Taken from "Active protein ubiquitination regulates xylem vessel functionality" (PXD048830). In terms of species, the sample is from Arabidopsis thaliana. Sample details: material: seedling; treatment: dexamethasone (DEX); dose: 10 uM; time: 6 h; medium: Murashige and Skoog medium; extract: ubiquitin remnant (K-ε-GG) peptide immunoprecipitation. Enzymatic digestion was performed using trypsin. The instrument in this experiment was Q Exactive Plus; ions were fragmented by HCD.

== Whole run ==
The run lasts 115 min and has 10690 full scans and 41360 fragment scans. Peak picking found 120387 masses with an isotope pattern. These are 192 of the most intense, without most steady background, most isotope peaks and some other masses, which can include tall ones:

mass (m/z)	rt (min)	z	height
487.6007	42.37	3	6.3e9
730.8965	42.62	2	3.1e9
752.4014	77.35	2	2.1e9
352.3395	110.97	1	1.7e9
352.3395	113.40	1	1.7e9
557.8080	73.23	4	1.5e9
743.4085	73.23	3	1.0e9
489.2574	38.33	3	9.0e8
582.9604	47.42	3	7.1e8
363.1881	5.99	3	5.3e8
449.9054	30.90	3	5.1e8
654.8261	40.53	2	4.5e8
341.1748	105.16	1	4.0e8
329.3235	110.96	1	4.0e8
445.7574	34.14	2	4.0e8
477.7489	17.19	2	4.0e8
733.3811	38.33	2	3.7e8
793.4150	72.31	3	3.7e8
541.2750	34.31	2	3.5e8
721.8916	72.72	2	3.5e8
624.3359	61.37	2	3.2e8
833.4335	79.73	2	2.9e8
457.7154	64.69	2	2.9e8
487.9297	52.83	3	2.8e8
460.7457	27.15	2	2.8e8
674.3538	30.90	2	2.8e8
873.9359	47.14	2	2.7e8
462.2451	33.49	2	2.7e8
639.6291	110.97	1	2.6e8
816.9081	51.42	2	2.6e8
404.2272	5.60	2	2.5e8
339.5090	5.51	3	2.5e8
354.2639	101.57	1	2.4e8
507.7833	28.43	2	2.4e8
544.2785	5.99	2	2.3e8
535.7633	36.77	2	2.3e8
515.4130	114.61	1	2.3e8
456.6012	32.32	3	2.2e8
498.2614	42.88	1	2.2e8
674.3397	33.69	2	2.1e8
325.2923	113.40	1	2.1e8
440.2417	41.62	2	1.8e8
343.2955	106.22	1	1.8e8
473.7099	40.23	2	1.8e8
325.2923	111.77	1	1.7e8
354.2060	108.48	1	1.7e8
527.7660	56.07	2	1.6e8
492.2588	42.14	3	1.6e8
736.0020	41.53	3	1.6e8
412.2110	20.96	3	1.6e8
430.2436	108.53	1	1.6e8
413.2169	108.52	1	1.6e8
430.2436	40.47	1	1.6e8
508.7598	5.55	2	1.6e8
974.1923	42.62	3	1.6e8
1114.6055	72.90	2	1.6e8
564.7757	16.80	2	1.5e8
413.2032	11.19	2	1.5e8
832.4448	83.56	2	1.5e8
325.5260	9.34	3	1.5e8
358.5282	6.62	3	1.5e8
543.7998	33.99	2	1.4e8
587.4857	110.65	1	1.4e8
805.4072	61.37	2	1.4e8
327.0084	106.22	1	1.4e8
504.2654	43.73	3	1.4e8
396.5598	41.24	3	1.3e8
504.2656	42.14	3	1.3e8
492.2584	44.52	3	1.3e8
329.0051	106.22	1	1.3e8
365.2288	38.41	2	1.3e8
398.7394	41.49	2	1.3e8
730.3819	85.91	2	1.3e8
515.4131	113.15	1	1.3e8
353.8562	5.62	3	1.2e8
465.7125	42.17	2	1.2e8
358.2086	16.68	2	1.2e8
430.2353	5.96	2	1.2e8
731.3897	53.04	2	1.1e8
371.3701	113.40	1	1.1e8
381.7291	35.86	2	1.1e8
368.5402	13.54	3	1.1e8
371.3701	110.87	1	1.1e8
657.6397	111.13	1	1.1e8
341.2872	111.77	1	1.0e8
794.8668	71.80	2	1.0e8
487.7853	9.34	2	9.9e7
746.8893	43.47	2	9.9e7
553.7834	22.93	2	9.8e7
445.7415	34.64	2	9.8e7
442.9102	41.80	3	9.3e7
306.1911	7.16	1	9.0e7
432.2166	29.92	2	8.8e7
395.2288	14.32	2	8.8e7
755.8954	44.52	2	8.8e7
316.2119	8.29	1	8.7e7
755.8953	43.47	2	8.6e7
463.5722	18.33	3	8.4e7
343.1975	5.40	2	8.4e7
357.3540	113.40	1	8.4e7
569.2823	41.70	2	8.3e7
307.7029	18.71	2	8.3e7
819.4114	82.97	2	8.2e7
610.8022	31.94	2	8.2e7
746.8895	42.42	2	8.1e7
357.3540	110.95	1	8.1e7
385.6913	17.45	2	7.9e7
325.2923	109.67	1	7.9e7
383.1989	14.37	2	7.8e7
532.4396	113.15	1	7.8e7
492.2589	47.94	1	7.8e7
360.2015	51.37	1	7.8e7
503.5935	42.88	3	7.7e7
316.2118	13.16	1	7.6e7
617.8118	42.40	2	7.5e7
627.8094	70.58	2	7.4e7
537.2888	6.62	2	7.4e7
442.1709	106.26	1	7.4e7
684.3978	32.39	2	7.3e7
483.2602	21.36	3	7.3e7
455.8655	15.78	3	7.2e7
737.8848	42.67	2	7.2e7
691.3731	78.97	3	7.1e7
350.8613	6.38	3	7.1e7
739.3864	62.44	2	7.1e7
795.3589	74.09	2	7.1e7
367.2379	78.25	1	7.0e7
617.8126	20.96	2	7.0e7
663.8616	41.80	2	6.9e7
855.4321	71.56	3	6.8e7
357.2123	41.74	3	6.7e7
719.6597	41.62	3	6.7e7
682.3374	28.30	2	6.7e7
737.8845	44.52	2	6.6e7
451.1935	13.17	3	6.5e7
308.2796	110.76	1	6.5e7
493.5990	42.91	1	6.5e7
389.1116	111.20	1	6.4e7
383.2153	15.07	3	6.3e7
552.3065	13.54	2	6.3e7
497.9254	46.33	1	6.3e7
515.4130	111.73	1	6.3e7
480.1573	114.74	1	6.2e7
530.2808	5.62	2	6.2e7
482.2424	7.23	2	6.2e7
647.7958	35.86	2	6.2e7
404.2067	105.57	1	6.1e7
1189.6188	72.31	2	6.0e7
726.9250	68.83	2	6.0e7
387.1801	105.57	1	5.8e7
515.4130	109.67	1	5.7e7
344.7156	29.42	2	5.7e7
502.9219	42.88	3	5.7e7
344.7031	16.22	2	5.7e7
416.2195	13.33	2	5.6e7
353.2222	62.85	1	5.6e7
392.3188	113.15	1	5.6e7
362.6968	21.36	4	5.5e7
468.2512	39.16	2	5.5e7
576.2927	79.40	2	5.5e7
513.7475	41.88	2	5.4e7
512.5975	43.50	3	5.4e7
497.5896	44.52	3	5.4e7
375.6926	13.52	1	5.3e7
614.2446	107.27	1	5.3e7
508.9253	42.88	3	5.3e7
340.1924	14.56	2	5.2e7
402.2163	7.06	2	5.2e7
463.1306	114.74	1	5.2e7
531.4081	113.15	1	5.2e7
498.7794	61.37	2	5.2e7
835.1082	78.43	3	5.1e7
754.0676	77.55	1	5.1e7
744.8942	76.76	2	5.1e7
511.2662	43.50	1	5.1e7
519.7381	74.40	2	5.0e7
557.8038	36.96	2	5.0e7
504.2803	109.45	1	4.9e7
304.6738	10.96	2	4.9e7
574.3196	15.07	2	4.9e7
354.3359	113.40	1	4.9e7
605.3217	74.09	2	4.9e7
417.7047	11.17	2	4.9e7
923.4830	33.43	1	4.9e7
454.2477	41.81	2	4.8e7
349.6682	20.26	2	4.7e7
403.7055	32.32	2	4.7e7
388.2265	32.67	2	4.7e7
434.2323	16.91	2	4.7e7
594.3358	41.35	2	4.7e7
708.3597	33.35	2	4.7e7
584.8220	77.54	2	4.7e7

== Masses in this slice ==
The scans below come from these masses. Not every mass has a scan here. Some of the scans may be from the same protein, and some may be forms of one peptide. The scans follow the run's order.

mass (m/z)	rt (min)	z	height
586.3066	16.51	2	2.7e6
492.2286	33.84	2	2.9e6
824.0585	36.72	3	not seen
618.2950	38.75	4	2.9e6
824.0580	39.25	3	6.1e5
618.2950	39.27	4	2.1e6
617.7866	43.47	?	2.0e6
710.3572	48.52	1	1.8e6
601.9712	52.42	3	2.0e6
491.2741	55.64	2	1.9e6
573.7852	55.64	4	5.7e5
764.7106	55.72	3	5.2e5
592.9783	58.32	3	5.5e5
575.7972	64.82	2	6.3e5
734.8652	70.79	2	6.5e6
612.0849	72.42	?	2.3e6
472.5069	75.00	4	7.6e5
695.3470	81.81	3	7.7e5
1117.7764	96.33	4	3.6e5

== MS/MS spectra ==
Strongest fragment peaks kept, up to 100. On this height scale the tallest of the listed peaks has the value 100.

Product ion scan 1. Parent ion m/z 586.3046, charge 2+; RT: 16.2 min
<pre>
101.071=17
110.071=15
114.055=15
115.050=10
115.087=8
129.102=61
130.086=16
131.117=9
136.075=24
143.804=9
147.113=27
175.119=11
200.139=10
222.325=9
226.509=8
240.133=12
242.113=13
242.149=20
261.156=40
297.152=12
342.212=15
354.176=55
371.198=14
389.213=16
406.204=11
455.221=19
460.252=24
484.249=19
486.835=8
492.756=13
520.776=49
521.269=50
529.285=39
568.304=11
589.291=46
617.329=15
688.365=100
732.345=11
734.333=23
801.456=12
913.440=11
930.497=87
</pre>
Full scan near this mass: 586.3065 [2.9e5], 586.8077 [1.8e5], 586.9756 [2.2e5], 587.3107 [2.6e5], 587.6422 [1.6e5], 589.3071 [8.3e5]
Annotated peaks: {"147.11": "y1", "261.16": "y3", "389.21": "y4", "460.25": "y5", "589.29": "y6", "688.37": "y7", "930.50": "y8", "114.06": "b1", "242.11": "b2", "484.25": "b3", "129.10": "y1-H2O", "130.09": "y1-NH3", "520.78": "y9-H2O^2", "521.27": "y9-NH3^2", "115.05": "GG internal", "342.21": "K(gg)V internal", "101.07": "Imm-Q"}
Proposed sequence: (ac)-AQK(gg)VEAQGGK, confident, 99%
Protein: PYK10-binding protein 1 (PBP1, O04314)

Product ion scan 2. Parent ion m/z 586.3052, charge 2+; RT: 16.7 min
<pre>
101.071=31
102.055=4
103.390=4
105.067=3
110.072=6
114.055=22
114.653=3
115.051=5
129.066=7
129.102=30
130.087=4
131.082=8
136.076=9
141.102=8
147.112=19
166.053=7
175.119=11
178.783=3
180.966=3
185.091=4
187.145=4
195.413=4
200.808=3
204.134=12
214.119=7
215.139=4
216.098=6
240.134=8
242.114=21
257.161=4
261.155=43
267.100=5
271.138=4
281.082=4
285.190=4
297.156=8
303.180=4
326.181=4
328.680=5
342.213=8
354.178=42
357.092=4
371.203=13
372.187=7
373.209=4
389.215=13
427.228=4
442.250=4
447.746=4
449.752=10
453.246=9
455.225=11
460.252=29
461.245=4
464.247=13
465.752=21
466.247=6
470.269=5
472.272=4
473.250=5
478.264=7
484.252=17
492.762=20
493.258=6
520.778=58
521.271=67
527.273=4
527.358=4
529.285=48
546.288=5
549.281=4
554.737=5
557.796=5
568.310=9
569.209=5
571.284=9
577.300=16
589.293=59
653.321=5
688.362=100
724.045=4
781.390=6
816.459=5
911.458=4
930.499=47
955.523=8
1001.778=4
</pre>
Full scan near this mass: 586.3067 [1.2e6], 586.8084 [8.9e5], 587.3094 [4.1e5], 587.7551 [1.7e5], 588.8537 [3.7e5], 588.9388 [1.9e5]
Same precursor as scan 1. Shared peaks include that scan's b3, y1, y3, y4, y5, y6, y7 and y8.
Annotated peaks: {"147.11": "y1", "204.13": "y2", "261.16": "y3", "389.22": "y4", "460.25": "y5", "589.29": "y6", "688.36": "y7", "930.50": "y8", "465.75": "y8^2", "114.06": "b1", "242.11": "b2", "484.25": "b3", "911.46": "b7", "129.10": "y1-H2O", "130.09": "y1-NH3", "371.20": "y4-H2O", "372.19": "y4-NH3", "571.28": "y6-H2O", "520.78": "y9-H2O^2", "521.27": "y9-NH3^2", "214.12": "a2", "577.30": "prec-H2O^2", "115.05": "GG internal", "342.21": "K(gg)V internal", "470.27": "QK(gg)V internal", "101.07": "Imm-Q", "102.06": "Imm-E"}
Proposed sequence: (ac)-AQK(gg)VEAQGGK, confident, 99%
Protein: PYK10-binding protein 1 (PBP1, O04314)

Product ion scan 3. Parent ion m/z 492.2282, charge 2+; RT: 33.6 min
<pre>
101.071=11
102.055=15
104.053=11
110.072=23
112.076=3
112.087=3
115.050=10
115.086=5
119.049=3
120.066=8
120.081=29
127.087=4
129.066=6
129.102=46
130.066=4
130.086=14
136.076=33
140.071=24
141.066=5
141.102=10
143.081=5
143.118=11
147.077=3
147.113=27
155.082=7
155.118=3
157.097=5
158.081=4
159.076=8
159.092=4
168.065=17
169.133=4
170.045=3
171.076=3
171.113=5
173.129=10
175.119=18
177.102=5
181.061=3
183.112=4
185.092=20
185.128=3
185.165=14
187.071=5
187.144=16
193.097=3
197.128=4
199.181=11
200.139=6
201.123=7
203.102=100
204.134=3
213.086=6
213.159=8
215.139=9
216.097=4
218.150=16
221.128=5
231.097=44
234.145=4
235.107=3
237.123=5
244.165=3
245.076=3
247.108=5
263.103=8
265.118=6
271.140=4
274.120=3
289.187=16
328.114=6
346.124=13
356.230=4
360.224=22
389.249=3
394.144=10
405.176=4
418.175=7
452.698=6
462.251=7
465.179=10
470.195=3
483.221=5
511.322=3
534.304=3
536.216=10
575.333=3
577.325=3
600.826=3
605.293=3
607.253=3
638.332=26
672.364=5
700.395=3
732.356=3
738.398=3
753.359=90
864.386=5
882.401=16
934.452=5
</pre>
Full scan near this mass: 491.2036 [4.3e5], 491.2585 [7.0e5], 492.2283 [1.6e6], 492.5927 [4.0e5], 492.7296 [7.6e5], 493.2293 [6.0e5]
Annotated peaks: {"147.11": "y1", "218.15": "y2", "289.19": "y3", "360.22": "y4", "638.33": "y6", "753.36": "y7", "882.40": "y8", "231.10": "b2", "346.12": "b3", "129.10": "y1-H2O", "130.09": "y1-NH3", "200.14": "y2-H2O", "201.12": "y2-NH3", "864.39": "y8-H2O", "213.09": "b2-H2O", "328.11": "b3-H2O", "203.10": "a2", "483.22": "prec-H2O^2", "115.09": "AA-CO internal", "143.08": "AA internal", "235.11": "DF-CO internal", "245.08": "ED internal", "263.10": "DF internal", "274.12": "MAA internal", "394.14": "DFM internal", "465.18": "DFMA internal", "102.06": "Imm-E", "104.05": "Imm-M", "120.08": "Imm-F"}
Proposed sequence: TEDFMAAAK, confident, 99%
Protein: 3-isopropylmalate dehydratase large subunit, chloroplastic (IIL1, Q94AR8)

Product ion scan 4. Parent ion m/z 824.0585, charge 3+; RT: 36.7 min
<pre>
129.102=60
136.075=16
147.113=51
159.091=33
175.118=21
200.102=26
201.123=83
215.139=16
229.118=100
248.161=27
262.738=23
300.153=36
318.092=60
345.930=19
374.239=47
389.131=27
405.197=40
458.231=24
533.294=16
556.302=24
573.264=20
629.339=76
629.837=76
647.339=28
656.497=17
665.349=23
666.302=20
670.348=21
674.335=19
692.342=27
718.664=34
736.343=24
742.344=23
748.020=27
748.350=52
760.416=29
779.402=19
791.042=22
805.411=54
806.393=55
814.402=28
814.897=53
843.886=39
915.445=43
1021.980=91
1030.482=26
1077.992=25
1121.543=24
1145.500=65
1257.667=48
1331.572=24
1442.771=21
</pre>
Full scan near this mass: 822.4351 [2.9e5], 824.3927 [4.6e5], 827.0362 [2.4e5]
Annotated peaks: {"147.11": "y1", "248.16": "y2", "533.29": "y5", "670.35": "y6", "915.45": "y9", "458.23": "y9^2", "1030.48": "y10", "1145.50": "y11", "573.26": "y11^2", "1331.57": "y12", "666.30": "y12^2", "843.89": "y16^2", "1021.98": "y19^2", "1121.54": "y21^2", "748.02": "y21^3", "229.12": "b2", "300.15": "b3", "129.10": "y1-H2O", "201.12": "a2", "159.09": "Imm-W", "748.35": "y21^3 13C"}
Proposed sequence: VEAQGGK(gg)GANLWDDGSTHDAVTK, confident, 99%
Protein: PYK10-binding protein 1 (PBP1, O04314)

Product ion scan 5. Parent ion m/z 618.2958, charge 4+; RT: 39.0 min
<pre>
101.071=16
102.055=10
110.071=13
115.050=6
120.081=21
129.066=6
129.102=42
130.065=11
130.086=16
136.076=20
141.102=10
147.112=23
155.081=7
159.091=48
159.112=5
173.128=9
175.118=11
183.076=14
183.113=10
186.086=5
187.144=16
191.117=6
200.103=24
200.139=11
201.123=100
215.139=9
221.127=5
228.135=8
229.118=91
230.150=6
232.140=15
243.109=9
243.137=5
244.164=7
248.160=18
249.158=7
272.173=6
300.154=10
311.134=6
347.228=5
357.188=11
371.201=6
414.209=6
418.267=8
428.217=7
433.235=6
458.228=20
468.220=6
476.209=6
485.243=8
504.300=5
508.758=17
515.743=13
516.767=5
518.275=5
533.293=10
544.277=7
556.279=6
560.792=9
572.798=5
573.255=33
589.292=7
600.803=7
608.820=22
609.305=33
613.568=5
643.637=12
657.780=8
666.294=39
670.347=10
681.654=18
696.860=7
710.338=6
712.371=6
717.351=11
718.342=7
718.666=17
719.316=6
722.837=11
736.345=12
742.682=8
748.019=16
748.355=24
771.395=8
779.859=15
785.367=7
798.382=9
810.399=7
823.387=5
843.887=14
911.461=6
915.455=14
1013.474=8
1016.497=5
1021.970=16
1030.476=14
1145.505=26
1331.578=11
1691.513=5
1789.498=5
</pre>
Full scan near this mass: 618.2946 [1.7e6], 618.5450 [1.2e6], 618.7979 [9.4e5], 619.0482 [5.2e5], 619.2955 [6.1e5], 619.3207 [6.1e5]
The same neutral mass as scan 4, at another charge, but 2 min later. The peaks in common include that scan's y10, y11, y11^2, y12, y12^2, y16^2, y19^2 and y21^3.
Annotated peaks: {"147.11": "y1", "248.16": "y2", "347.23": "y3", "418.27": "y4", "533.29": "y5", "670.35": "y6", "771.40": "y7", "915.46": "y9", "458.23": "y9^2", "1030.48": "y10", "515.74": "y10^2", "1145.51": "y11", "573.26": "y11^2", "1331.58": "y12", "666.29": "y12^2", "722.84": "y13^2", "779.86": "y14^2", "843.89": "y16^2", "643.64": "y17^3", "1021.97": "y19^2", "681.65": "y19^3", "748.02": "y21^3", "229.12": "b2", "300.15": "b3", "428.22": "b4", "129.10": "y1-H2O", "130.09": "y1-NH3", "230.15": "y2-H2O", "657.78": "y12-NH3^2", "201.12": "a2", "115.05": "GG internal", "129.07": "GA internal", "186.09": "QG internal", "200.10": "AQ internal", "200.14": "NL-CO internal", "228.14": "NL internal", "243.11": "QGG internal", "357.19": "GGK(gg) internal", "371.20": "K(gg)GA internal", "414.21": "NLW internal", "485.24": "QGGK(gg) internal", "101.07": "Imm-Q", "102.06": "Imm-E", "110.07": "Imm-H", "159.09": "Imm-W", "748.36": "y21^3 13C"}
Proposed sequence: VEAQGGK(gg)GANLWDDGSTHDAVTK, confident, 99%
Protein: PYK10-binding protein 1 (PBP1, O04314)

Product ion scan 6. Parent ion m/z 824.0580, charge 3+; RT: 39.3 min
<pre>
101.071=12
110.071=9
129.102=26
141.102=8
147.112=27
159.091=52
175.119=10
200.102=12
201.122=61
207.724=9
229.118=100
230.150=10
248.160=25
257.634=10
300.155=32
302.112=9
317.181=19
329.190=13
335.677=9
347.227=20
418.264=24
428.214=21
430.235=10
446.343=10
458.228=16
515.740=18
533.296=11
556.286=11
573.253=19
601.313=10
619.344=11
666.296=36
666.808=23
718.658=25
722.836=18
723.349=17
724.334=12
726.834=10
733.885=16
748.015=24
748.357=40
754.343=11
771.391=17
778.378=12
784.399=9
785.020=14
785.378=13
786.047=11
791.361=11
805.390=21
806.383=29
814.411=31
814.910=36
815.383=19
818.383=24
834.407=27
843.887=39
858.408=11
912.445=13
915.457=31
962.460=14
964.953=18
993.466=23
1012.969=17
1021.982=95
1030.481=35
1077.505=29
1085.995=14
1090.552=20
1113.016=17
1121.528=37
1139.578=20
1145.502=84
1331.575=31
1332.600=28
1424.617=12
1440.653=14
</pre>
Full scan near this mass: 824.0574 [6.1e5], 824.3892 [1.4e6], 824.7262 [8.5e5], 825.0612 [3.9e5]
The same precursor as scan 4, but 3 min later. Shared peaks include scan 4's y11, y11^2, y12, y12^2, y16^2, y19^2, y21^2 and y21^3.
Annotated peaks: {"147.11": "y1", "248.16": "y2", "347.23": "y3", "418.26": "y4", "533.30": "y5", "335.68": "y6^2", "771.39": "y7", "915.46": "y9", "458.23": "y9^2", "1030.48": "y10", "515.74": "y10^2", "1145.50": "y11", "573.25": "y11^2", "1331.58": "y12", "666.30": "y12^2", "722.84": "y13^2", "815.38": "y15^2", "843.89": "y16^2", "964.95": "y17^2", "993.47": "y18^2", "1021.98": "y19^2", "1086.00": "y20^2", "724.33": "y20^3", "1121.53": "y21^2", "748.02": "y21^3", "229.12": "b2", "300.16": "b3", "428.21": "b4", "784.40": "b7", "912.45": "b9", "1139.58": "b11", "129.10": "y1-H2O", "230.15": "y2-H2O", "806.38": "y15-H2O^2", "1012.97": "y19-H2O^2", "1077.51": "y20-NH3^2", "1113.02": "y21-NH3^2", "201.12": "a2", "818.38": "prec-NH3^3", "200.10": "AQ internal", "302.11": "WD internal", "101.07": "Imm-Q", "110.07": "Imm-H", "159.09": "Imm-W", "748.36": "y21^3 13C"}
Proposed sequence: VEAQGGK(gg)GANLWDDGSTHDAVTK, confident, 99%
Protein: PYK10-binding protein 1 (PBP1, O04314)

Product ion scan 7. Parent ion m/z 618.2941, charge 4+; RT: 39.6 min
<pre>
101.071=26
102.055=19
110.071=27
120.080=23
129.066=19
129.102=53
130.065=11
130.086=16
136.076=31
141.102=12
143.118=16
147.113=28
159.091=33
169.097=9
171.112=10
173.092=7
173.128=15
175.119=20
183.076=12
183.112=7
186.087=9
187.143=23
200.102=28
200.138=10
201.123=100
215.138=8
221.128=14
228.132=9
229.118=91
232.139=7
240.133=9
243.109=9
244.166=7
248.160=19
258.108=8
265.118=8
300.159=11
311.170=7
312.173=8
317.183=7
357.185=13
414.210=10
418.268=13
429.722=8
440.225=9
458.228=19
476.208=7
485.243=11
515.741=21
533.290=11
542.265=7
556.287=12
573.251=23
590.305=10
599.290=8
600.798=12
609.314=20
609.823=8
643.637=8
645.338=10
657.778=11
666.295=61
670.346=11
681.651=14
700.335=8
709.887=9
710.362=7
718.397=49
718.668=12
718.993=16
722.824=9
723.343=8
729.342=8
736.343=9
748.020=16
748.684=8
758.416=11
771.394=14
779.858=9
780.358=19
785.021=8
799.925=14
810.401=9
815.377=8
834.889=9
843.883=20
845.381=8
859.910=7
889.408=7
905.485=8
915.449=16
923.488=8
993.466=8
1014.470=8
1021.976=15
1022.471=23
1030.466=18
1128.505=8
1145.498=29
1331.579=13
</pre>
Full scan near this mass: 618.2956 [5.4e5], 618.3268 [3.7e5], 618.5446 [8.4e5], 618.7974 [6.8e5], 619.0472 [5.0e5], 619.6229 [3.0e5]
The same neutral mass as scan 6, in a different charge state and at about the same time. Shared peaks include that scan's y11^2, y12, y12^2, y15^2, y16^2, y18^2, y19^2 and y21^3.
Annotated peaks: {"147.11": "y1", "248.16": "y2", "418.27": "y4", "533.29": "y5", "670.35": "y6", "771.39": "y7", "429.72": "y8^2", "915.45": "y9", "458.23": "y9^2", "1030.47": "y10", "515.74": "y10^2", "1145.50": "y11", "573.25": "y11^2", "1331.58": "y12", "666.30": "y12^2", "779.86": "y14^2", "815.38": "y15^2", "843.88": "y16^2", "643.64": "y17^3", "993.47": "y18^2", "1021.98": "y19^2", "681.65": "y19^3", "748.02": "y21^3", "229.12": "b2", "300.16": "b3", "485.24": "b5", "542.27": "b6", "129.10": "y1-H2O", "130.09": "y1-NH3", "657.78": "y12-NH3^2", "834.89": "y16-H2O^2", "201.12": "a2", "129.07": "GA internal", "143.12": "AV-CO internal", "171.11": "AV internal", "186.09": "QG internal", "200.10": "AQ internal", "200.14": "NL-CO internal", "228.13": "NL internal", "243.11": "QGG internal", "357.19": "GGK(gg) internal", "414.21": "NLW internal", "101.07": "Imm-Q", "102.06": "Imm-E", "110.07": "Imm-H", "159.09": "Imm-W", "1022.47": "y19^2 13C"}
Proposed sequence: VEAQGGK(gg)GANLWDDGSTHDAVTK, confident, 99%
Protein: PYK10-binding protein 1 (PBP1, O04314)

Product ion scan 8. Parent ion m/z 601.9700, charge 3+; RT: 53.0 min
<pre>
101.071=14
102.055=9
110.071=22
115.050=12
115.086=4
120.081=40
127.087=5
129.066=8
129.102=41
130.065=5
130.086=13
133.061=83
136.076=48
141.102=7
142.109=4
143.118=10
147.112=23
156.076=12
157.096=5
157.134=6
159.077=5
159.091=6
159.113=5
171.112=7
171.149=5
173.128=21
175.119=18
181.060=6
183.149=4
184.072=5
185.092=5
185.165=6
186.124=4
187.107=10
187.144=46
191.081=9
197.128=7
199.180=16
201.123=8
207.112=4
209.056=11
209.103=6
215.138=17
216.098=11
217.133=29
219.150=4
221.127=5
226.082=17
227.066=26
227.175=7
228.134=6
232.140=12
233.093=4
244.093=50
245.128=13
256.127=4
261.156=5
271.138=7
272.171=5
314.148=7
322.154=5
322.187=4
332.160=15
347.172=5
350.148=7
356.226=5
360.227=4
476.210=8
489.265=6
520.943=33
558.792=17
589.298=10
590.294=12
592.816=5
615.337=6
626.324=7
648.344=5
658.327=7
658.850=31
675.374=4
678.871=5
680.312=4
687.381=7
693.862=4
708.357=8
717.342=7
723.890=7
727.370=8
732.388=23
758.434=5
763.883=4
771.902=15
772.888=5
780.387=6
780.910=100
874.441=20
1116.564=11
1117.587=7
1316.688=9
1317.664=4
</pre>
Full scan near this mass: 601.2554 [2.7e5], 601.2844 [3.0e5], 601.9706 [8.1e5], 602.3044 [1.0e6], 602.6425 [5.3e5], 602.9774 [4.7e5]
Annotated peaks: {"147.11": "y1", "360.23": "y3", "489.27": "y4", "626.32": "y5", "727.37": "y6", "874.44": "y7", "558.79": "y8^2", "615.34": "y9^2", "1316.69": "y10", "658.85": "y10^2", "732.39": "y11^2", "780.91": "y12^2", "520.94": "y12^3", "244.09": "b2", "658.33": "b10^2", "129.10": "y1-H2O", "130.09": "y1-NH3", "771.90": "y12-H2O^2", "226.08": "b2-H2O", "227.07": "b2-NH3", "216.10": "a2", "314.15": "PFS-H2O internal", "332.16": "PFS internal", "687.38": "PFSIK(gg) internal", "101.07": "Imm-Q", "102.06": "Imm-E", "110.07": "Imm-H", "120.08": "Imm-F"}
Proposed sequence: DQPFSIK(gg)FTHENVK, confident, 99%
Protein: Cytochrome P450 83B1 (CYP83B1, O65782)

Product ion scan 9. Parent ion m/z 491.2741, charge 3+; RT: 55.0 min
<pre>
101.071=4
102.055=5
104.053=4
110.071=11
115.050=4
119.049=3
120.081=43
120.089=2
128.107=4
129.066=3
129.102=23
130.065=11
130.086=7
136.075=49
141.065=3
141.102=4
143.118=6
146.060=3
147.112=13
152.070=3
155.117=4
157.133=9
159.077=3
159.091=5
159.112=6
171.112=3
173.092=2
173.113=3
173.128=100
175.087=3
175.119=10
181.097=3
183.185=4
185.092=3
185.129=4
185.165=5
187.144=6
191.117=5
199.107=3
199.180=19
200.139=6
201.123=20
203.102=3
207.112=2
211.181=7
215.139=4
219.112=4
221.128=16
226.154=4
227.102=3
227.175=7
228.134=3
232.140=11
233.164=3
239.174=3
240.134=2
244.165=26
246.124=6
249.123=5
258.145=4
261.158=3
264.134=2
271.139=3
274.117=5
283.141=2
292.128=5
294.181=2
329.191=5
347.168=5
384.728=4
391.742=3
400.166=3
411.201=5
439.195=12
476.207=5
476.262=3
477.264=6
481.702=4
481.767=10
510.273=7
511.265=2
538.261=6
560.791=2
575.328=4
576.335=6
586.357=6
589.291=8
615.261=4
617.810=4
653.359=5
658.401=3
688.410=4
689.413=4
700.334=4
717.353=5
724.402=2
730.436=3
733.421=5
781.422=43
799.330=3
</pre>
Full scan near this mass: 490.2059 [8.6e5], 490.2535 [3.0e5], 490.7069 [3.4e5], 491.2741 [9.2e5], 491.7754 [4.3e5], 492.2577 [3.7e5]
Annotated peaks: no assignments
Proposed sequence: no peptide assigned

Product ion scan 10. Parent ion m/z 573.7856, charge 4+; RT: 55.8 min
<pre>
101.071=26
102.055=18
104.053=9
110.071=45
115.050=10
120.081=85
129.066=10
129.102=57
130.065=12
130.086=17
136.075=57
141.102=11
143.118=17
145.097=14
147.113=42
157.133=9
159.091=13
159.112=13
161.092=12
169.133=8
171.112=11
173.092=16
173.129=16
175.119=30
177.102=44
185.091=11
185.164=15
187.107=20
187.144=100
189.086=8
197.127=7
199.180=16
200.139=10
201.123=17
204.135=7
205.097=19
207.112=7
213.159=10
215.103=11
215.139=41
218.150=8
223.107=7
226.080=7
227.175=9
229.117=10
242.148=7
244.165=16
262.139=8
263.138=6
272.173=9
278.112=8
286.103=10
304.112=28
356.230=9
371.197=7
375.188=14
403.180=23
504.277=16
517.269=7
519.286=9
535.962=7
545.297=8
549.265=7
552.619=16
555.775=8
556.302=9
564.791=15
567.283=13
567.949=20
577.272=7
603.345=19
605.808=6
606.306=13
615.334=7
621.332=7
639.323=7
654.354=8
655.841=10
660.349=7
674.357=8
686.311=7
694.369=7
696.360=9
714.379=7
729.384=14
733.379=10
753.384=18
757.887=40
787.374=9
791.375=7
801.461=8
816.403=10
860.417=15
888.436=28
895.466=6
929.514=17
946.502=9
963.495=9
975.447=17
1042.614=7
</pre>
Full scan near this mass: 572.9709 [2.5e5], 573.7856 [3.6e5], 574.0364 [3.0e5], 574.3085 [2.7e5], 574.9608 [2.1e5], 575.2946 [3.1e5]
Annotated peaks: {"147.11": "y1", "262.14": "y2", "504.28": "y3", "603.35": "y4", "615.33": "y9^2", "694.37": "y11^2", "816.40": "y13^2", "888.44": "y15^2", "189.09": "b2", "304.11": "b3", "403.18": "b4", "129.10": "y1-H2O", "130.09": "y1-NH3", "714.38": "y5-NH3", "286.10": "b3-H2O", "161.09": "a2", "375.19": "a4", "101.07": "Imm-Q", "102.06": "Imm-E", "110.07": "Imm-H", "120.08": "Imm-F"}
Proposed sequence: TSDVIGSDEGTHFTLQVK(gg)DK with an M+1 precursor, confident, 99%
Protein: PYK10-binding protein 1 (PBP1, O04314)

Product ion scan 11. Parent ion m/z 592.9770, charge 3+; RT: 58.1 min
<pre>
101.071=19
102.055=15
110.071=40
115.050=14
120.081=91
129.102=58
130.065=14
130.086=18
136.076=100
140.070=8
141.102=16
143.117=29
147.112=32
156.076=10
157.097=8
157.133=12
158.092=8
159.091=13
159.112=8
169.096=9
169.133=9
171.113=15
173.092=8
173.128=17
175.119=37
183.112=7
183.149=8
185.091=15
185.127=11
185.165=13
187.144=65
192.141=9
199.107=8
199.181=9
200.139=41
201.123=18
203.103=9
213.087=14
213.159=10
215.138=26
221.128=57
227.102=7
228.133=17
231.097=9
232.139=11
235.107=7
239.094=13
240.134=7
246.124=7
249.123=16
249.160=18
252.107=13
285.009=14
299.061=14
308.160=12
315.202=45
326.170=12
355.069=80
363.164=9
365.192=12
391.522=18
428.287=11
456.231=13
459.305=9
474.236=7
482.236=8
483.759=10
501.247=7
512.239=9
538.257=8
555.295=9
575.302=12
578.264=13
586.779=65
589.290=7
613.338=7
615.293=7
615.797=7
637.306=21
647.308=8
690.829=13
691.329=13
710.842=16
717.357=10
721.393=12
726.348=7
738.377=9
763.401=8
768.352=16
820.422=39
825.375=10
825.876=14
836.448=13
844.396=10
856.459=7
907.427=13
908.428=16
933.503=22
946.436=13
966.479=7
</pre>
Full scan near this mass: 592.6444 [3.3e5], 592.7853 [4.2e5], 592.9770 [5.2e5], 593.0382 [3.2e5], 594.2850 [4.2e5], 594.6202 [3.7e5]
Annotated peaks: {"147.11": "y1", "315.20": "y3", "428.29": "y4", "763.40": "y7", "820.42": "y8", "933.50": "y9", "231.10": "b2", "129.10": "y1-H2O", "130.09": "y1-NH3", "200.14": "y2-H2O", "201.12": "y2-NH3", "213.09": "b2-H2O", "326.17": "b3-H2O", "512.24": "b5-H2O", "102.06": "a1", "203.10": "a2", "228.13": "IGG internal", "136.08": "Imm-Y"}
Proposed sequence: ETIADAK(gg)IGGYDIPAK with an M+1 precursor, probable, 90%
Protein: Cytochrome P450 83B1 (CYP83B1, O65782)

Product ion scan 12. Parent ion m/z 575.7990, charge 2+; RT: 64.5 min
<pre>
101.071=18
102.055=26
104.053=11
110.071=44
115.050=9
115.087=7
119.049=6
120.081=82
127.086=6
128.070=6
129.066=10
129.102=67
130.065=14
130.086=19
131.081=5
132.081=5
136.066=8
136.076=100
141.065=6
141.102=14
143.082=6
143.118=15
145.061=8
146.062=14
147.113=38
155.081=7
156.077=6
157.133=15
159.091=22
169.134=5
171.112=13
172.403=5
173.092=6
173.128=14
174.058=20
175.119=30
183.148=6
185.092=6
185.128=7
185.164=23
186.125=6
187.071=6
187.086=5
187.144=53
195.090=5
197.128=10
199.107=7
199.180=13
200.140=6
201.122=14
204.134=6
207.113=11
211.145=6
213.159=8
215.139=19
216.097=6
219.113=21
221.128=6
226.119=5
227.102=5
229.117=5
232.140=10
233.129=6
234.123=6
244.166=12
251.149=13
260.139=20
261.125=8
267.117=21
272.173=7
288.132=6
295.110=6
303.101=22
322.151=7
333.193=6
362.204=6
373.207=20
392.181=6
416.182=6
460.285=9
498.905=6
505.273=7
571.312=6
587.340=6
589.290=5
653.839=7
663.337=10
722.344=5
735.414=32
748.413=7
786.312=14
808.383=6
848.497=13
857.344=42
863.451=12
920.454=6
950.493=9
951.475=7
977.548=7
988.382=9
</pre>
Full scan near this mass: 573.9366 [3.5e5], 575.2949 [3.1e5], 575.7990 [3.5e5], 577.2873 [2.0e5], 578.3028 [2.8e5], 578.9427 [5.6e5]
Annotated peaks: {"147.11": "y1", "460.29": "y3", "735.41": "y5", "848.50": "y6", "977.55": "y7", "174.06": "b1", "303.10": "b2", "416.18": "b3", "129.10": "y1-H2O", "130.09": "y1-NH3", "200.14": "y2-H2O", "201.12": "y2-NH3", "571.31": "y4-NH3", "146.06": "a1", "101.07": "Imm-Q", "102.06": "Imm-E", "104.05": "Imm-M", "120.08": "Imm-F"}
Proposed sequence: (ac)-MEIFQK(gg)AK, confident, 99%
Protein: Uncharacterized protein (At1g59710, A0A384L969)

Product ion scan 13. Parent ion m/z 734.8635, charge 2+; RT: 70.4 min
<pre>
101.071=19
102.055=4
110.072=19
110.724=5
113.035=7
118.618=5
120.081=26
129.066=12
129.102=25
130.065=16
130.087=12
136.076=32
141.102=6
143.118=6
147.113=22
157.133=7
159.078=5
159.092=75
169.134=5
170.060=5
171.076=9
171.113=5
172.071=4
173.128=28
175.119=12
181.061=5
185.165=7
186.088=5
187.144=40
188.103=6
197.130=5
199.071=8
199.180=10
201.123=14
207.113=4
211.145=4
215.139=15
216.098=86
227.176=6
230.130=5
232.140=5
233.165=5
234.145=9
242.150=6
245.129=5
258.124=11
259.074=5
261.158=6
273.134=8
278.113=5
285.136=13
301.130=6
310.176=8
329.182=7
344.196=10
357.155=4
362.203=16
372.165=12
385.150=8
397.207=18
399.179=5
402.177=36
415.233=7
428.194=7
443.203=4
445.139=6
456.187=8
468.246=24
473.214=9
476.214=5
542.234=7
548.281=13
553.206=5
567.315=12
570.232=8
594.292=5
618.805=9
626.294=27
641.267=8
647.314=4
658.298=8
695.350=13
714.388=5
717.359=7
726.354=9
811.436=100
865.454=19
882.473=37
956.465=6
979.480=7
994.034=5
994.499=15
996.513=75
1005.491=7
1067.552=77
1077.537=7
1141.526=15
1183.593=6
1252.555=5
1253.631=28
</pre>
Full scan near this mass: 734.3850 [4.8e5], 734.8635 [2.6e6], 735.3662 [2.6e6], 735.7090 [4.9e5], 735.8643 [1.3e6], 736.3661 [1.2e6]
Annotated peaks: {"147.11": "y1", "310.18": "y2", "397.21": "y3", "468.25": "y4", "567.32": "y5", "714.39": "y6", "811.44": "y7", "882.47": "y8", "996.51": "y9", "1067.55": "y10", "1253.63": "y11", "216.10": "b2", "402.18": "b3", "473.21": "b4", "658.30": "b6", "129.10": "y1-H2O", "130.09": "y1-NH3", "865.45": "y8-NH3", "979.48": "y9-NH3", "618.81": "y11-NH3^2", "199.07": "b2-NH3", "385.15": "b3-NH3", "456.19": "b4-NH3", "570.23": "b5-NH3", "641.27": "b6-NH3", "188.10": "a2", "726.35": "prec-NH3^2", "143.12": "VA-CO internal", "159.08": "AS internal", "171.11": "VA internal", "186.09": "AN internal", "230.13": "WA-CO internal", "245.13": "PF internal", "258.12": "WA internal", "273.13": "NW-CO internal", "301.13": "NW internal", "344.20": "PFV internal", "372.17": "NWA internal", "415.23": "APFV internal", "443.20": "WANA internal", "120.08": "Imm-F", "136.08": "Imm-Y", "159.09": "Imm-W"}
Proposed sequence: TNWANAPFVASYK, confident, 99%
Protein: Xyloglucan endotransglucosylase/hydrolase protein 4 (XTH4, Q39099)

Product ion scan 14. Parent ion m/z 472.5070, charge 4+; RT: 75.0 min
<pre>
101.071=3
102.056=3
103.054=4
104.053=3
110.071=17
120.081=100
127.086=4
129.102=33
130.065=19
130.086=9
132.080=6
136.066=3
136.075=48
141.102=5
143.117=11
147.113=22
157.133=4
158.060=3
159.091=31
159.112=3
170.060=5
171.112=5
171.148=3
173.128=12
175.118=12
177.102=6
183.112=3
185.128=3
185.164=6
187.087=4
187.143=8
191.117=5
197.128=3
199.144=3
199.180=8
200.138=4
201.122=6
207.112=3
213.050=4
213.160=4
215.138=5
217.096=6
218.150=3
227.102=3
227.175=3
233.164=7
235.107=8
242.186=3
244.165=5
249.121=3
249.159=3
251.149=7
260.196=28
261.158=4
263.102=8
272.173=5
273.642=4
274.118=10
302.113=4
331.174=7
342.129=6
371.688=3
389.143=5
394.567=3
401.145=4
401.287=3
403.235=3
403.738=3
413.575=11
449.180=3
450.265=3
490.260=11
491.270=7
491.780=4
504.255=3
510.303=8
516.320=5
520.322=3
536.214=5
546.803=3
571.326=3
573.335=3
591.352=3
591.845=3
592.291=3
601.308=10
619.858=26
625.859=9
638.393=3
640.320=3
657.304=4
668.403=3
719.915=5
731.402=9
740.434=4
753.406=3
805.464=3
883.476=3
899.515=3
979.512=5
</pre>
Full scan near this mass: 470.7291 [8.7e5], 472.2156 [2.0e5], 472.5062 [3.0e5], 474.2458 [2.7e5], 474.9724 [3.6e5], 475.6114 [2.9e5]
Annotated peaks: {"147.11": "y1", "260.20": "y2", "899.52": "y8", "450.27": "y8^2", "571.33": "y9^2", "619.86": "y10^2", "413.58": "y10^3", "719.92": "y12^2", "263.10": "b2", "449.18": "b3", "536.21": "b4", "129.10": "y1-H2O", "130.09": "y1-NH3", "242.19": "y2-H2O", "235.11": "a2", "342.13": "PED internal", "389.14": "DWS internal", "510.30": "LPK(gg)G internal", "638.39": "PK(gg)GIK internal", "102.06": "Imm-E", "120.08": "Imm-F", "159.09": "Imm-W"}
Proposed sequence: FDWSLPK(gg)GIKPEDIK, probable, 95%; alternatively FDWSLPKGIK(gg)PEDIK, unlikely, 5%
Protein: Cytochrome P450 83B1 (CYP83B1, O65782)

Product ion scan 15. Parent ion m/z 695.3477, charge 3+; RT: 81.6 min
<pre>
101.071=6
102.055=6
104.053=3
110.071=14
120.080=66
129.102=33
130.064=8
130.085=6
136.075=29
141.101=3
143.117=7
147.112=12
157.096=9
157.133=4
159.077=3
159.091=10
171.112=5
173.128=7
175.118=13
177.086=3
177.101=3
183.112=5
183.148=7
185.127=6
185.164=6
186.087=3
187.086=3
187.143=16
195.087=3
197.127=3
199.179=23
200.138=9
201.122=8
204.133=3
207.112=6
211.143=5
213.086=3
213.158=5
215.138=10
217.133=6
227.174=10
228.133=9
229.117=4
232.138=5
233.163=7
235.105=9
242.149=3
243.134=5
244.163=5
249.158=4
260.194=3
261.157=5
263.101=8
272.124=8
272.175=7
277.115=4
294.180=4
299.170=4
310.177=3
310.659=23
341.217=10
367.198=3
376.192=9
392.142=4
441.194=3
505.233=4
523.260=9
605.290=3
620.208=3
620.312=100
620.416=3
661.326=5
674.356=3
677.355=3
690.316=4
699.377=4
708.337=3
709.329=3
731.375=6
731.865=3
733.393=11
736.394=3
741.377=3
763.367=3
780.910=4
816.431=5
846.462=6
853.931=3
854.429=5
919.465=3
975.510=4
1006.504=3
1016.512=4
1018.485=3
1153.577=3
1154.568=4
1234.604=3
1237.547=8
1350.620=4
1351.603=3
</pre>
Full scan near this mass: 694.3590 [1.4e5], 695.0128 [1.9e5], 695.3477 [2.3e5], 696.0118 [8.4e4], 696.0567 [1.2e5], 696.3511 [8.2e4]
Annotated peaks: {"175.12": "y1", "232.14": "y2", "376.19": "y4", "523.26": "y5", "620.31": "y6", "310.66": "y6^2", "733.39": "y7", "367.20": "y7^2", "975.51": "y9", "157.10": "b2", "272.12": "b3", "661.33": "b5", "1237.55": "b10", "1350.62": "b11", "854.43": "b14^2", "129.10": "a2", "183.15": "LP-CO internal", "186.09": "GQ internal", "199.18": "LL-CO internal", "211.14": "LP internal", "215.14": "EL-CO internal", "227.17": "LL internal", "235.11": "DF-CO internal", "243.13": "EL internal", "263.10": "DF internal", "277.12": "FE internal", "392.14": "DFE internal", "101.07": "Imm-Q", "102.06": "Imm-E", "120.08": "Imm-F"}
Proposed sequence: GVDFK(gg)GQDFELLPFGSGR with an M+1 precursor, confident, 99%
Protein: Cytochrome P450 83B1 (CYP83B1, O65782)

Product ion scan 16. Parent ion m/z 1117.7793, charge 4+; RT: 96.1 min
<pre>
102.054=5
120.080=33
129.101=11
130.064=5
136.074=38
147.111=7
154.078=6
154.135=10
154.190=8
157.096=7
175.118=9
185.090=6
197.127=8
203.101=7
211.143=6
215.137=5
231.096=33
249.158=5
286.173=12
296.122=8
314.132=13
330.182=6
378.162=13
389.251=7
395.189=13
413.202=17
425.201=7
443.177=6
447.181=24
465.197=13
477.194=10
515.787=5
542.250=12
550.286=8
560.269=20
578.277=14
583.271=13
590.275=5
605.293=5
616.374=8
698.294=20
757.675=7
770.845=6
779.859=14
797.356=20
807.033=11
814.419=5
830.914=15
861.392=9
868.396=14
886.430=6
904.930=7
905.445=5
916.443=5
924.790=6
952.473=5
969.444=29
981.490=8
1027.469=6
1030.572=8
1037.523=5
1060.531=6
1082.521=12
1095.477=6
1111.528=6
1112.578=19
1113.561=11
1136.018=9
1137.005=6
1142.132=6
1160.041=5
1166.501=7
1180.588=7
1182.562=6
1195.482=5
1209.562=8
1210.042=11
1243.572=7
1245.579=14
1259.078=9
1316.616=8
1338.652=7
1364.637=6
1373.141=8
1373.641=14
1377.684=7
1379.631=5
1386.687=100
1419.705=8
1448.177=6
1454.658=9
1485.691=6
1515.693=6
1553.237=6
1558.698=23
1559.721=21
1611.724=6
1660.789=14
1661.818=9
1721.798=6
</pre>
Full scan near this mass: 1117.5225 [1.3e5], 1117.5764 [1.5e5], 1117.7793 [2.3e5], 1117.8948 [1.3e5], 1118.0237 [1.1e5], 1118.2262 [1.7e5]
Annotated peaks: {"147.11": "y1", "425.20": "y3", "583.27": "y5", "698.29": "y6", "797.36": "y7", "868.40": "y8", "969.44": "y9", "1082.52": "y10", "1245.58": "y11", "1558.70": "y14", "779.86": "y14^2", "1721.80": "y15", "861.39": "y15^2", "185.09": "b2", "314.13": "b3", "443.18": "b4", "542.25": "b5", "1095.48": "b10", "904.93": "b16^2", "1136.02": "b20^2", "757.68": "b20^3", "1209.56": "b21^2", "1259.08": "b22^2", "1373.14": "b24^2", "1454.66": "b25^2", "129.10": "y1-H2O", "770.85": "y14-H2O^2", "296.12": "b3-H2O", "1364.64": "b24-NH3^2", "157.10": "a2", "286.17": "ITA internal", "477.19": "YPSE internal", "590.28": "PSEYI internal", "102.05": "Imm-E", "120.08": "Imm-F", "136.07": "Imm-Y", "1373.64": "b24^2 13C"}
Proposed sequence: SPEEVTGEEHGK(gg)STLLGFEEFVLDYPSEYITAVDGTYDK with an M+2 precursor, confident, 99%
Protein: PYK10-binding protein 1 (PBP1, O04314)

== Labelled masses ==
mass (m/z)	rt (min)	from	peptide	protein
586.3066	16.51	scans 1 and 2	(ac)-AQK(gg)VEAQGGK	PBP1
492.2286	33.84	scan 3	TEDFMAAAK	IIL1
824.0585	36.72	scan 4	VEAQGGK(gg)GANLWDDGSTHDAVTK	PBP1
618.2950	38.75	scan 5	VEAQGGK(gg)GANLWDDGSTHDAVTK	PBP1
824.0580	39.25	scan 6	VEAQGGK(gg)GANLWDDGSTHDAVTK	PBP1
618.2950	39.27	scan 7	VEAQGGK(gg)GANLWDDGSTHDAVTK	PBP1
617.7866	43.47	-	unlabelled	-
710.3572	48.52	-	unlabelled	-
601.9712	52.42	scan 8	DQPFSIK(gg)FTHENVK	CYP83B1
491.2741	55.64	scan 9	unlabelled	-
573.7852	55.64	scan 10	TSDVIGSDEGTHFTLQVK(gg)DK with an M+1 precursor	PBP1
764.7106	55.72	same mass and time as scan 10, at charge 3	TSDVIGSDEGTHFTLQVK(gg)DK with an M+1 precursor	PBP1
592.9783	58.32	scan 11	ETIADAK(gg)IGGYDIPAK with an M+1 precursor	CYP83B1
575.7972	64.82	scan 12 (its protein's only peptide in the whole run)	(ac)-MEIFQK(gg)AK	Uncharacterized protein (A0A384L969) (rests on one peptide)
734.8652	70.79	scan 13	TNWANAPFVASYK	XTH4
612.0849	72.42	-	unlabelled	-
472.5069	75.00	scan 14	FDWSLPK(gg)GIKPEDIK (site uncertain)	CYP83B1
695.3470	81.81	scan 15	GVDFK(gg)GQDFELLPFGSGR with an M+1 precursor	CYP83B1
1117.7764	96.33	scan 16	SPEEVTGEEHGK(gg)STLLGFEEFVLDYPSEYITAVDGTYDK with an M+2 precursor	PBP1

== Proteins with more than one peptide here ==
- Scans 1, 2, 4, 5, 6, 7, 10 and 16: 4 peptides of PYK10-binding protein 1 (PBP1, O04314). These scans cover residues 2-27, 101-120 and 196-234 of its 298 residues.
- Scans 8, 11, 14 and 15: 4 peptides of Cytochrome P450 83B1 (CYP83B1, O65782). These scans cover residues 277-290, 371-386, 421-438 and 462-476 of its 499 residues.